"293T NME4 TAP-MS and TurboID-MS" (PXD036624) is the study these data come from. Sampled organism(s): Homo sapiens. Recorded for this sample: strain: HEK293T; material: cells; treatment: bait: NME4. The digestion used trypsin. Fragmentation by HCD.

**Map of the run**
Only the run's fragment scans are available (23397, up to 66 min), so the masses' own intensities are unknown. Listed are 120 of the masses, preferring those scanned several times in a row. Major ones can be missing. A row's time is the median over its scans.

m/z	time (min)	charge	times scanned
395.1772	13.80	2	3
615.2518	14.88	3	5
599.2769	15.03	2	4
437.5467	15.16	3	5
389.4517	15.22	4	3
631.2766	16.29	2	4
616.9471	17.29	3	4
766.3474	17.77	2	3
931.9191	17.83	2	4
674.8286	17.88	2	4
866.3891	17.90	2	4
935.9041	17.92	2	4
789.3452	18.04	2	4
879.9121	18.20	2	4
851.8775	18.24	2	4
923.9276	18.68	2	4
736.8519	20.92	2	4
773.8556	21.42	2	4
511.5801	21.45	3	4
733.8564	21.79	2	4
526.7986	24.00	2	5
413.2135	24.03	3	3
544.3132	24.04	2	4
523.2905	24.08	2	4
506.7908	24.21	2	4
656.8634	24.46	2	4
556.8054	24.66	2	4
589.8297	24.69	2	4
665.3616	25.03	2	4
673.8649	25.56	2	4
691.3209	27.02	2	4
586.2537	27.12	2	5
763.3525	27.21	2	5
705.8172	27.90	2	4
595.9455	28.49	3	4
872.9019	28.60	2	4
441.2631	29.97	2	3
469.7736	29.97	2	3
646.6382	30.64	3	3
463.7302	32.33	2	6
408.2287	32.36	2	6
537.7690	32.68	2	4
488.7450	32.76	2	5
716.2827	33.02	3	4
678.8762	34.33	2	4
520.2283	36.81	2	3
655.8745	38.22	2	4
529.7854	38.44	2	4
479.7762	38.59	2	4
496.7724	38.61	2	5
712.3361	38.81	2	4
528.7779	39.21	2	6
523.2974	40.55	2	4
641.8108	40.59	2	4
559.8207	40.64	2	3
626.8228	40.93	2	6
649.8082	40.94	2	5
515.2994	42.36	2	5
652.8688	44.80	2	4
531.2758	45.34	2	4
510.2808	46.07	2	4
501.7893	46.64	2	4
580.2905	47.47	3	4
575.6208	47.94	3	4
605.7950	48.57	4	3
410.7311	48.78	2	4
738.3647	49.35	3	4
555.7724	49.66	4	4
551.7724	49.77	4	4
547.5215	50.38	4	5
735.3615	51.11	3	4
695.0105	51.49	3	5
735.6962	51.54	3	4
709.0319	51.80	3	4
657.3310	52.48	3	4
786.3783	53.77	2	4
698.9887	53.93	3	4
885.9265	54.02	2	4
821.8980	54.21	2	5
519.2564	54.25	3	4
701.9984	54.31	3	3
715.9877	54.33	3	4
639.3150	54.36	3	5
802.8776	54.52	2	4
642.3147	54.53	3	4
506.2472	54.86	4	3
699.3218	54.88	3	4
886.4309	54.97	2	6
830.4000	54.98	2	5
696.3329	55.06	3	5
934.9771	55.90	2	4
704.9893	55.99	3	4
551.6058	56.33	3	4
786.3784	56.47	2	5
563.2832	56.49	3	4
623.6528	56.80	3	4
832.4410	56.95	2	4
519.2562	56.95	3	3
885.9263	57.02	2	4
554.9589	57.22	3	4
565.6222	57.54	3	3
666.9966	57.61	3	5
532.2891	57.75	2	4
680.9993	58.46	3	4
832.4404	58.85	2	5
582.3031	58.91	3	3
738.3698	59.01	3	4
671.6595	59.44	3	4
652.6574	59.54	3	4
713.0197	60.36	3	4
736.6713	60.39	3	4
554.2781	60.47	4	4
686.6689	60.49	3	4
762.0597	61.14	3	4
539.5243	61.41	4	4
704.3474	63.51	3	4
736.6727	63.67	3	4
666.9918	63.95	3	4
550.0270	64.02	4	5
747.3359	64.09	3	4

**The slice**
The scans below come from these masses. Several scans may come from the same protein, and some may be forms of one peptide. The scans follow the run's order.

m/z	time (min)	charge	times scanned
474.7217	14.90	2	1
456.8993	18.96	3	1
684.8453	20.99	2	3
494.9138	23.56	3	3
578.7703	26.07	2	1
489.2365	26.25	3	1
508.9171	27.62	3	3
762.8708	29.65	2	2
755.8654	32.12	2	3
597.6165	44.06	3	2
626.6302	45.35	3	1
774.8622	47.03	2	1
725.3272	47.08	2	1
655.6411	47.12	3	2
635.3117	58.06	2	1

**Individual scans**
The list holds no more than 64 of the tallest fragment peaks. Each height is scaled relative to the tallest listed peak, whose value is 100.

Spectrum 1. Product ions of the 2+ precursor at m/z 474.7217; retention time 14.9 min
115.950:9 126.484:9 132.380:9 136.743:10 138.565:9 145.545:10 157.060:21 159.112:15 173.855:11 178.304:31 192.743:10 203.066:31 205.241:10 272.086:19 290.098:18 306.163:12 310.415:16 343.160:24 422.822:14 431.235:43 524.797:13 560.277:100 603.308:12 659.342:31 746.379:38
Peak identities:
y4 431.24
y5 +E 560.28
y6 +V 659.34
y7 +S 746.38
b2 +SD 203.07
b3 +S 290.10
b3-H2O 272.09
Assignment: SDSVEGAQR - 0.99
From: Nucleoside diphosphate kinase, mitochondrial (NME4, O00746)

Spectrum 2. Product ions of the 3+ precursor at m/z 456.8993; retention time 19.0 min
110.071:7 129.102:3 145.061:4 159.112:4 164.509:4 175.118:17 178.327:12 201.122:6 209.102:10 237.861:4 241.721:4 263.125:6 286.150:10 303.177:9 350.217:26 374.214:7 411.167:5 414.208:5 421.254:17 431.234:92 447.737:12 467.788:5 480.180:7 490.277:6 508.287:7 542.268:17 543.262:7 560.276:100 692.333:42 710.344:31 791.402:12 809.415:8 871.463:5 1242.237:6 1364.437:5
Compared with scan 1, the neutral mass is about 420.25 Da heavier. The peaks in common include that scan's y4 and y5. Shifted by that mass: that scan's b3 to 710.34 (b7 here).
Peak identities:
y1 +R 175.12
y2 +Q 303.18
y3 +A 374.21
y4 +G 431.23
y5 +E 560.28
b3 +VIH 350.22
b4 +A 421.25
b5 +S 508.29
b7 +DS 710.34
b8 +V 809.42
y2-NH3 286.15
y4-NH3 414.21
y5-H2O 542.27
b5-H2O 490.28
b7-H2O 692.33
b8-H2O 791.40
int(HA) 209.10
imm H 110.07
Assignment: VIHASDSVEGAQR - 0.99
From: Nucleoside diphosphate kinase, mitochondrial (NME4, O00746)

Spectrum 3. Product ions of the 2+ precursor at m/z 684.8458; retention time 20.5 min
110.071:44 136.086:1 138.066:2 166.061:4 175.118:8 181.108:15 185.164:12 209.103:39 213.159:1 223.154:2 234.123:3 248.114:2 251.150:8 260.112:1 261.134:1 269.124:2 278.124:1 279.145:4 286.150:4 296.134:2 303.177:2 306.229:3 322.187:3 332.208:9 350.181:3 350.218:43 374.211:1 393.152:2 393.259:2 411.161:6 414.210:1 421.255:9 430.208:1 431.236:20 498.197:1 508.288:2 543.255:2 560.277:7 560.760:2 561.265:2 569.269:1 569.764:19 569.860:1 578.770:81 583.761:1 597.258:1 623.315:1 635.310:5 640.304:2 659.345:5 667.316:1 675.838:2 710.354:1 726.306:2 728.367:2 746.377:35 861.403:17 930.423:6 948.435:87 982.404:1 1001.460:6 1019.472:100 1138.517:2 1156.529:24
Same neutral mass as scan 2, at another charge, but 2 min later. Recurring here: scan 2's b3, b4, b5, y1, y2, y3, y4 and y5.
Peak identities:
y1 +R 175.12
y2 +Q 303.18
y3 +A 374.21
y4 +G 431.24
y5 +E 560.28
y6 +V 659.35
y7 +S 746.38
y8 +D 861.40
y9 +S 948.44
y10 +A 1019.47
y11 +H 1156.53
y11(2+) 578.77
y12(2+) +I 635.31
b2 +VI 213.16
b3 +H 350.22
b4 +A 421.26
b5 +S 508.29
b6 +D 623.32
y2-NH3 286.15
y4-NH3 414.21
y5-NH3 543.26
y7-H2O 728.37
y9-H2O 930.42
y10-H2O 1001.46
y11-H2O 1138.52
y11-H2O(2+) 569.76
b3-H2O 332.21
a2 185.16
a4 393.26
prec-H2O(2+) 675.84
int(HA-CO) 181.11
int(HA) 209.10
int(IH-CO) 223.15
int(IH) 251.15
int(HAS-H2O) 278.12
int(HAS) 296.13
int(IHA) 322.19
int(HASD) 411.16
imm H 110.07
Assignment: VIHASDSVEGAQR - 0.99
From: Nucleoside diphosphate kinase, mitochondrial (NME4, O00746)

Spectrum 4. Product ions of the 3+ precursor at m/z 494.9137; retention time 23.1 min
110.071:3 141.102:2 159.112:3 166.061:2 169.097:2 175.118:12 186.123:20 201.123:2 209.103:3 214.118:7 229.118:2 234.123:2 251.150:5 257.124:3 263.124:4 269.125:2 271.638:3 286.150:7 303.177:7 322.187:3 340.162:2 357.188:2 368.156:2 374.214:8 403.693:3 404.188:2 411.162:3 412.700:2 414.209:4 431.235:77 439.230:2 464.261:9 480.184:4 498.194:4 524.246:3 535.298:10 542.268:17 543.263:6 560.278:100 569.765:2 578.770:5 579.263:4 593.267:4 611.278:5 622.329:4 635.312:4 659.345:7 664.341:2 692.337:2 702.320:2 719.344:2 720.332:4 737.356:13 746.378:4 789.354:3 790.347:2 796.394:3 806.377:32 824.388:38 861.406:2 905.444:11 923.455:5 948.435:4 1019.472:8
Relative to scan 3, this peptide measures about 114.04 Da heavier. Recurring here: scan 3's y5, y6, y7, y8, y9, y10, y11(2+) and y12(2+). Moved by the same mass: scan 3's b3 to 464.26 (b4 here), b4 to 535.30 (b5 here), b5 to 622.33 (b6 here), b6 to 737.36 (b7 here).
Peak identities:
y1 +R 175.12
y2 +Q 303.18
y3 +A 374.21
y4 +G 431.24
y5 +E 560.28
y6 +V 659.35
y7 +S 746.38
y8 +D 861.41
y9 +S 948.44
y10 +A 1019.47
y11(2+) +H 578.77
y12(2+) +I 635.31
b2 +NV 214.12
b4 +IH 464.26
b5 +A 535.30
b6 +S 622.33
b7 +D 737.36
b8 +S 824.39
b8(2+) 412.70
b9 +V 923.46
y2-NH3 286.15
y3-NH3 357.19
y4-NH3 414.21
y5-H2O 542.27
y5-H2O(2+) 271.64
y11-H2O(2+) 569.77
b7-H2O 719.34
b7-NH3 720.33
b8-H2O 806.38
b8-H2O(2+) 403.69
b8-NH3(2+) 404.19
b9-H2O 905.44
a2 186.12
a8 796.39
int(VE-CO) 201.12
int(HA) 209.10
int(VE) 229.12
int(IH) 251.15
int(GAQ) 257.12
int(IHA) 322.19
int(HASD) 411.16
imm H 110.07
Assignment: NVIHASDSVEGAQR - 0.99
From: Nucleoside diphosphate kinase, mitochondrial (NME4, O00746)

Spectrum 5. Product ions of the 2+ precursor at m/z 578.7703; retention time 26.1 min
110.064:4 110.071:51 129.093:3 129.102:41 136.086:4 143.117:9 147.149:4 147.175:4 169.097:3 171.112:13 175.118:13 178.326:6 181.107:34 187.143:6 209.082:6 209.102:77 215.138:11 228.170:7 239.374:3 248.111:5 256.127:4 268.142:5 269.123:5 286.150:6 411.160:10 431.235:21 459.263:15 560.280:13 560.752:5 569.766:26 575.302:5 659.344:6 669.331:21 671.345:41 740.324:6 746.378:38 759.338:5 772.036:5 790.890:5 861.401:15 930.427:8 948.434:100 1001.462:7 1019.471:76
Relative to scan 1, the neutral mass is about 208.10 Da heavier. The peaks in common include scan 1's y4, y5, y6 and y7. Moved by the same mass: that scan's b2 to 411.16 (b4 here).
Peak identities:
y1 +R 175.12
y4 +GAQ 431.24
y5 +E 560.28
y6 +V 659.34
y7 +S 746.38
y8 +D 861.40
y9 +S 948.43
y10 +A 1019.47
b2 +HA 209.10
b4 +SD 411.16
y2-NH3 286.15
y9-H2O 930.43
y10-H2O 1001.46
a2 181.11
a3 268.14
prec-H2O(2+) 569.77
imm H 110.07
Assignment: HASDSVEGAQR - 0.99
From: Nucleoside diphosphate kinase, mitochondrial (NME4, O00746)

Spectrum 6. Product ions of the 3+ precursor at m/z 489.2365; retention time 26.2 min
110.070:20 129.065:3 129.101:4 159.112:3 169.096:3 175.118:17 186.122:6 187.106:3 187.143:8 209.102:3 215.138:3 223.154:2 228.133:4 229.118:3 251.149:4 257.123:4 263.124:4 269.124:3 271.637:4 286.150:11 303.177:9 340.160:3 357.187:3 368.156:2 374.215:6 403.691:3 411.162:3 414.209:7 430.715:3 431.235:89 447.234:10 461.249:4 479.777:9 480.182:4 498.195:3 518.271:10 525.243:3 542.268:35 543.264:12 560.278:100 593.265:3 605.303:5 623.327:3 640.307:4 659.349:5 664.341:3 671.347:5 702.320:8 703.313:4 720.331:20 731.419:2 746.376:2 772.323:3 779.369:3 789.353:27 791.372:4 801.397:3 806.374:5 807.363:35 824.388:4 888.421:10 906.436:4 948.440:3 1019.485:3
Relative to scan 4, this peptide measures about 17.03 Da lighter. Recurring here: that scan's y1, y2, y3, y4, y5, y6, y7 and y9. Shifted by that mass: that scan's b4 to 447.23, b5 to 518.27, b6 to 605.30, b7 to 720.33, b8 to 807.36.
Peak identities:
y1 +R 175.12
y2 +Q 303.18
y3 +A 374.22
y4 +G 431.24
y5 +E 560.28
y6 +V 659.35
y7 +S 746.38
y9 +SD 948.44
b4 447.23
b5 +A 518.27
b6 +S 605.30
b7 +D 720.33
b8 +S 807.36
b9 +V 906.44
y2-NH3 286.15
y3-NH3 357.19
y4-NH3 414.21
y5-H2O 542.27
y5-H2O(2+) 271.64
b7-H2O 702.32
b8-H2O 789.35
b9-H2O 888.42
a2 169.10
a8 779.37
int(GA) 129.07
int(SV-CO) 159.11
int(SV) 187.11
int(HA) 209.10
int(IH-CO) 223.15
int(VE) 229.12
int(IH) 251.15
int(GAQ) 257.12
int(HASD) 411.16
imm H 110.07
Assignment: N[Ammonia-loss]VIHASDSVEGAQR - 0.70
From: Nucleoside diphosphate kinase, mitochondrial (NME4, O00746), if the peptide is right

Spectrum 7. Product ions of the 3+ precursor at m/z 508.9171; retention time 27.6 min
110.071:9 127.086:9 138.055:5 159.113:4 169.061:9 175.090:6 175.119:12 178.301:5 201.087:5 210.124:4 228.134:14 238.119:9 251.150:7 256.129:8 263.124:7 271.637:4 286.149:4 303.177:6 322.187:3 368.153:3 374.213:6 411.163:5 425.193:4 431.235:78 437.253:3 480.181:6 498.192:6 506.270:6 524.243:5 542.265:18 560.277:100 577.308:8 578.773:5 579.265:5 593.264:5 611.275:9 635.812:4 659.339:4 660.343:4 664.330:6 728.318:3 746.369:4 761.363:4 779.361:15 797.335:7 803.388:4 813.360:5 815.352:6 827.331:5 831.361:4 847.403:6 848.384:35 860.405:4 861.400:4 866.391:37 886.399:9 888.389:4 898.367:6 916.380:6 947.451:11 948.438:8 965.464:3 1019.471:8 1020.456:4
Relative to scan 4, the neutral mass is about 42.01 Da heavier. Shared peaks include scan 4's y4, y5, y6, y7, y8, y9, y10 and y11(2+). Shifted by that mass: that scan's b2 to 256.13, b4 to 506.27, b5 to 577.31, b6 to 664.33, b7 to 779.36.
Peak identities:
y1 +R 175.12
y2 +Q 303.18
y3 +A 374.21
y4 +G 431.24
y5 +E 560.28
y6 +V 659.34
y7 +S 746.37
y8 +D 861.40
y9 +S 948.44
y10 +A 1019.47
y11(2+) +H 578.77
b2 +[Acetyl]-NV 256.13
b4 +IH 506.27
b5 +A 577.31
b6 +S 664.33
b7 +D 779.36
b8 +S 866.39
b9 +V 965.46
y2-NH3 286.15
y5-H2O 542.27
y5-H2O(2+) 271.64
b2-H2O 238.12
b7-H2O 761.36
b8-H2O 848.38
b8-NH3(2+) 425.19
b9-H2O 947.45
a2 228.13
int(IH) 251.15
int(IHA) 322.19
int(HASD) 411.16
imm H 110.07
Assignment: [Acetyl]-NVIHASDSVEGAQR - 0.85
From: Nucleoside diphosphate kinase, mitochondrial (NME4, O00746)

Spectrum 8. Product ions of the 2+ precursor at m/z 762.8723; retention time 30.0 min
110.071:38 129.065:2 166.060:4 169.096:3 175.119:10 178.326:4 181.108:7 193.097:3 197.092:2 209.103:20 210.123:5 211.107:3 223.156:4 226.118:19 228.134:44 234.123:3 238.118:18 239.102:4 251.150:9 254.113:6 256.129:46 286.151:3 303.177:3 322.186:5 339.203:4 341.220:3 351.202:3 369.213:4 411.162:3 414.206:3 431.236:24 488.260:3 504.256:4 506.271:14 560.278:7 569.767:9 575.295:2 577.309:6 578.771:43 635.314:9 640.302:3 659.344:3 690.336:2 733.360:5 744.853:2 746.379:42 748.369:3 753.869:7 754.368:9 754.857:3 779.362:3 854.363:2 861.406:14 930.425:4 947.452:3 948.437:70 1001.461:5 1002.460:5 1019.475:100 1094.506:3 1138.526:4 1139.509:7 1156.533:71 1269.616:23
Peak identities:
y1 +R 175.12
y2 +Q 303.18
y4 +GA 431.24
y5 +E 560.28
y6 +V 659.34
y7 +S 746.38
y8 +D 861.41
y9 +S 948.44
y10 +A 1019.48
y11 +H 1156.53
y11(2+) 578.77
y12 +I 1269.62
y12(2+) 635.31
b2 +[Acetyl]-NV 256.13
b3 +I 369.21
b4 +H 506.27
b5 +A 577.31
b7 +SD 779.36
b10 +SVE 1094.51
y2-NH3 286.15
y4-NH3 414.21
y9-H2O 930.43
y10-H2O 1001.46
y11-H2O 1138.53
y11-NH3 1139.51
y11-H2O(2+) 569.77
b2-H2O 238.12
b2-NH3 239.10
b3-H2O 351.20
b4-H2O 488.26
b9-H2O 947.45
a1 129.07
a2 228.13
a3 341.22
prec-H2O(2+) 753.87
int(HA-CO) 181.11
int(HA) 209.10
int(IH-CO) 223.16
int(IH) 251.15
int(IHA) 322.19
int(HASD) 411.16
imm H 110.07
prec-H2O(2+) 13C 754.37
y10-H2O 13C 1002.46
Assignment: [Acetyl]-NVIHASDSVEGAQR - 0.50
From: Nucleoside diphosphate kinase, mitochondrial (NME4, O00746), if the peptide is right

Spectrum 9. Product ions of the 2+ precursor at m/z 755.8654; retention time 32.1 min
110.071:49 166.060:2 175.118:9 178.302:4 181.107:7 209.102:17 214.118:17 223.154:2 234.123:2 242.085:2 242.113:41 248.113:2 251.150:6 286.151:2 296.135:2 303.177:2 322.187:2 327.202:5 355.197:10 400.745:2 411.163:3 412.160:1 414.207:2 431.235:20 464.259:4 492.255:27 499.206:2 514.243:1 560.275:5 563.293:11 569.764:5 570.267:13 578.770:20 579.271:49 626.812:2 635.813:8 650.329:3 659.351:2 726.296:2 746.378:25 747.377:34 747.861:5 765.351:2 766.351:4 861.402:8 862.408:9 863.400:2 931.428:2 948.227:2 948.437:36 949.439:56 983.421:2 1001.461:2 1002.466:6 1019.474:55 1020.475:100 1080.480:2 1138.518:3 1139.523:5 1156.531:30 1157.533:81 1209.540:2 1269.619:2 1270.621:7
Relative to scan 4, this peptide measures about 28.00 Da heavier. Shared peaks include that scan's y4, y5, y6, y7, y8, y9, y10 and y11(2+). Moved by the same mass: that scan's b2 to 242.11, b4 to 492.26, b5 to 563.29, b6 to 650.33, b7 to 765.35.
Peak identities:
y1 +R 175.12
y2 +Q 303.18
y4 +GA 431.24
y5 +E 560.28
y6 +V 659.35
y7 +S 746.38
y8 +D 861.40
y9 +S 948.44
y10 +A 1019.47
y11 +H 1156.53
y11(2+) 578.77
y12 +I 1269.62
b2 +[Formyl]-NV 242.11
b3 +I 355.20
b4 +H 492.26
b5 +A 563.29
b6 +S 650.33
b7 +D 765.35
y2-NH3 286.15
y4-NH3 414.21
y10-H2O 1001.46
y11-H2O 1138.52
y11-H2O(2+) 569.76
a2 214.12
a3 327.20
a4 464.26
int(HA-CO) 181.11
int(HA) 209.10
int(IH-CO) 223.15
int(IH) 251.15
int(HAS) 296.14
int(IHA) 322.19
int(HASD) 411.16
imm H 110.07
Assignment: [Formyl]-NVIHASDSVEGAQR - 0.85
From: Nucleoside diphosphate kinase, mitochondrial (NME4, O00746)

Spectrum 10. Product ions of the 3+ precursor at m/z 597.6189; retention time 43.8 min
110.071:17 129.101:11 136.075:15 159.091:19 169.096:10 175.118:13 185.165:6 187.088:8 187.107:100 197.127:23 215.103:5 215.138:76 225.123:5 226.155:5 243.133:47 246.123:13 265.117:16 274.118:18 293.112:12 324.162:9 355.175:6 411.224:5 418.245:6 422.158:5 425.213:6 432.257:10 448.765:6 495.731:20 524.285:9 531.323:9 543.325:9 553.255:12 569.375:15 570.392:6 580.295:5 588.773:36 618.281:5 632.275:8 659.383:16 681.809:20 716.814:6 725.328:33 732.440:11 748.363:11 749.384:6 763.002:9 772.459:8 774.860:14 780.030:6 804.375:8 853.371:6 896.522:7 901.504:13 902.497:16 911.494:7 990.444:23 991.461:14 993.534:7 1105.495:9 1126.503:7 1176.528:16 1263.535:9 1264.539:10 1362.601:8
Peak identities:
y2 +PA 187.11
y3 +H 324.16
y5 +SI 524.29
y7 +HS 748.36
y10(2+) +GGQ 495.73
y11 +D 1105.50
y11(2+) 553.26
y12 +A 1176.53
y12(2+) 588.77
y13 +W 1362.60
y13(2+) 681.81
y14(2+) +S 725.33
y15(2+) +V 774.86
b2 +EL 243.13
y2-H2O 169.10
y14-NH3(2+) 716.81
b2-H2O 225.12
b4-H2O 411.22
a2 215.14
int(SW-CO) 246.12
int(SW) 274.12
int(HSSI) 425.21
imm H 110.07
imm W 159.09
Assignment: ELVSWADGGQHSSIHPA - 0.99
From: Nucleoside diphosphate kinase, mitochondrial (NME4, O00746)

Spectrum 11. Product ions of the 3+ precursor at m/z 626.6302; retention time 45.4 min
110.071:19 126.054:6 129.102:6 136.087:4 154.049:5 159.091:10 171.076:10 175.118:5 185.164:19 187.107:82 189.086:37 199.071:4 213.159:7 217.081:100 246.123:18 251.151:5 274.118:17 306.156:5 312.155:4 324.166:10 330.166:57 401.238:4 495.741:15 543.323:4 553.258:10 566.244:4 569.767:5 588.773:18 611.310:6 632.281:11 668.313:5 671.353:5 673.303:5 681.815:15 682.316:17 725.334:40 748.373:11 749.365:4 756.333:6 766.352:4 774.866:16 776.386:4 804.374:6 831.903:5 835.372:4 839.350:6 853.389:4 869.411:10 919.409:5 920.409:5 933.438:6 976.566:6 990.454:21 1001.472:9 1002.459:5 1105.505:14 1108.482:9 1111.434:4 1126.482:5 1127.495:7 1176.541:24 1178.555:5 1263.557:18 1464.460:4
Relative to scan 10, the neutral mass is about 87.03 Da heavier. Recurring here: scan 10's y10(2+), y11, y11(2+), y12, y12(2+), y13(2+), y14(2+) and y15(2+). Shifted by that mass: scan 10's b2 to 330.17 (b3 here), y5 to 611.31 (y6 here).
Peak identities:
y2 +PA 187.11
y3 +H 324.17
y6 +SSI 611.31
y6(2+) 306.16
y7 +H 748.37
y9 +GQ 933.44
y10(2+) +G 495.74
y11 +D 1105.51
y11(2+) 553.26
y12 +A 1176.54
y12(2+) 588.77
y13(2+) +W 681.82
y14(2+) +S 725.33
y15(2+) +V 774.87
b2 +SE 217.08
b3 +L 330.17
b10 1002.46
y13-NH3(2+) 673.30
y15-NH3(2+) 766.35
b2-H2O 199.07
b3-H2O 312.16
a2 189.09
int(LV-CO) 185.16
int(LV) 213.16
int(SW-CO) 246.12
int(IH) 251.15
int(SW) 274.12
imm H 110.07
imm W 159.09
y13(2+) 13C 682.32
Assignment: SELVSWADGGQHSSIHPA - 0.99
From: Nucleoside diphosphate kinase, mitochondrial (NME4, O00746)

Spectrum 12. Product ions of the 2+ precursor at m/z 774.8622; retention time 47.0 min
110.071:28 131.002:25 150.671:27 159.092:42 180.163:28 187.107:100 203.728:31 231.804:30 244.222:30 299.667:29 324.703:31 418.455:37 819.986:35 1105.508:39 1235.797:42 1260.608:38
Peak identities:
y11 1105.51
b2 +VS 187.11
imm H 110.07
imm W 159.09
Assignment: VSWADGGQHSSIHPA - 0.50
From: Nucleoside diphosphate kinase, mitochondrial (NME4, O00746), if the peptide is right

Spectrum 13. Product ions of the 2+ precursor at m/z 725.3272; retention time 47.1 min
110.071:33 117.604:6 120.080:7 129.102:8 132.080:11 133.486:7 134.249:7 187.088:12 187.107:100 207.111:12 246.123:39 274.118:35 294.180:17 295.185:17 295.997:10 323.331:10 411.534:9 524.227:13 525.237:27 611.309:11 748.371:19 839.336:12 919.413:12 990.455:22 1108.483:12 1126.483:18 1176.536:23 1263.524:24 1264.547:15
Compared with scan 10, the neutral mass is about 341.20 Da lighter. Recurring here: that scan's y2, y7 and y12.
Peak identities:
y2 +PA 187.11
y6 611.31
y7 +H 748.37
y12 1176.54
b2 +SW 274.12
b8 839.34
b11 +SSI 1126.48
b11-H2O 1108.48
a2 246.12
imm H 110.07
Assignment: SWADGGQHSSIHPA - 0.90
From: Nucleoside diphosphate kinase, mitochondrial (NME4, O00746)

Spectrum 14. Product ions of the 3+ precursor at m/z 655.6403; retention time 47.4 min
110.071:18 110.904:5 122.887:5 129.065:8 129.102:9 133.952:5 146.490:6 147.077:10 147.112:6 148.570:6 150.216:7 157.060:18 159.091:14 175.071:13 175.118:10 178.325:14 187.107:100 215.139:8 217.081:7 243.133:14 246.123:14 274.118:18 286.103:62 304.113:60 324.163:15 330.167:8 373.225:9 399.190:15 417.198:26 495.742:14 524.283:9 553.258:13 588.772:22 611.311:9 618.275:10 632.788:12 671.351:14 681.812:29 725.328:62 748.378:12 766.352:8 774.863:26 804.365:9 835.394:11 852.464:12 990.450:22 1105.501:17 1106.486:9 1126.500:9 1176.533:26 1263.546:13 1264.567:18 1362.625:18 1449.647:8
Compared with scan 11, this peptide measures about 87.03 Da heavier. Recurring here: scan 11's y10(2+), y11, y11(2+), y12, y12(2+), y13(2+), y14(2+) and y15(2+). Moved by the same mass: scan 11's b2 to 304.11 (b3 here), b3 to 417.20 (b4 here).
Peak identities:
y2 +PA 187.11
y3 +H 324.16
y5 +SI 524.28
y6 +S 611.31
y7 +H 748.38
y10(2+) +GGQ 495.74
y11 +D 1105.50
y11(2+) 553.26
y12 +A 1176.53
y12(2+) 588.77
y13 +W 1362.63
y13(2+) 681.81
y14 +S 1449.65
y14(2+) 725.33
y15(2+) +V 774.86
b2 +SS 175.07
b3 +E 304.11
b4 +L 417.20
y15-NH3(2+) 766.35
b2-H2O 157.06
b3-H2O 286.10
b4-H2O 399.19
a2 147.08
int(EL-CO) 215.14
int(SE) 217.08
int(EL) 243.13
int(SW-CO) 246.12
int(SW) 274.12
int(SEL) 330.17
imm H 110.07
imm W 159.09
Assignment: SSELVSWADGGQHSSIHPA - 0.99
From: Nucleoside diphosphate kinase, mitochondrial (NME4, O00746)

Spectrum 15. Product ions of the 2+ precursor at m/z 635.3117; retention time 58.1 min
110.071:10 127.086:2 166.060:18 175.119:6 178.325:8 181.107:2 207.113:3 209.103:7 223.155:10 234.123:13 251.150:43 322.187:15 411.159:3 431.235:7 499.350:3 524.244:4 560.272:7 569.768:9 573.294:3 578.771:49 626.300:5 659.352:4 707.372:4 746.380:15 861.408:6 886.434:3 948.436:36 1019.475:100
Relative to scan 2, the neutral mass is about 99.07 Da lighter. The peaks in common include that scan's y1, y4 and y5. Moved by the same mass: scan 2's b3 to 251.15 (b2 here), b4 to 322.19 (b3 here).
Peak identities:
y1 +R 175.12
y4 +GAQ 431.24
y5 +E 560.27
y6 +V 659.35
y7 +S 746.38
y8 +D 861.41
y9 +S 948.44
y10 +A 1019.48
y11(2+) +H 578.77
b2 +IH 251.15
b3 +A 322.19
b5 +SD 524.24
y11-H2O(2+) 569.77
a2 223.16
prec-H2O(2+) 626.30
int(HA-CO) 181.11
int(HA) 209.10
int(HASD) 411.16
imm H 110.07
Assignment: IHASDSVEGAQR - 0.99
From: Nucleoside diphosphate kinase, mitochondrial (NME4, O00746)

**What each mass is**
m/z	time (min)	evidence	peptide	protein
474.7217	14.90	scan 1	SDSVEGAQR	NME4
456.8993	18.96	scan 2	VIHASDSVEGAQR	NME4
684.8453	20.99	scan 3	VIHASDSVEGAQR	NME4
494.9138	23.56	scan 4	NVIHASDSVEGAQR	NME4
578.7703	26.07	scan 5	HASDSVEGAQR	NME4
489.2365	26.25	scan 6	N[Ammonia-loss]VIHASDSVEGAQR (uncertain)	NME4, if the peptide is right
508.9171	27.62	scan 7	[Acetyl]-NVIHASDSVEGAQR	NME4
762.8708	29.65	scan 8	[Acetyl]-NVIHASDSVEGAQR (only a guess)	NME4, if the peptide is right
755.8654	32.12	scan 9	[Formyl]-NVIHASDSVEGAQR	NME4
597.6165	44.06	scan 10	ELVSWADGGQHSSIHPA	NME4
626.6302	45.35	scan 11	SELVSWADGGQHSSIHPA	NME4
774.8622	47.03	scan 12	VSWADGGQHSSIHPA (only a guess)	NME4, if the peptide is right
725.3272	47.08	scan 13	SWADGGQHSSIHPA	NME4
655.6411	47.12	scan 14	SSELVSWADGGQHSSIHPA	NME4
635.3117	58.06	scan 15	IHASDSVEGAQR	NME4

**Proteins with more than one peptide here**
- Scans 1, 2, 3, 4, 5, 7, 9, 10, 11, 13, 14 and 15: 9 peptides of Nucleoside diphosphate kinase, mitochondrial (NME4, O00746). These scans cover residues 148-161 and 169-187 of its 187 residues. Scans 6, 8 and 12 may belong here too.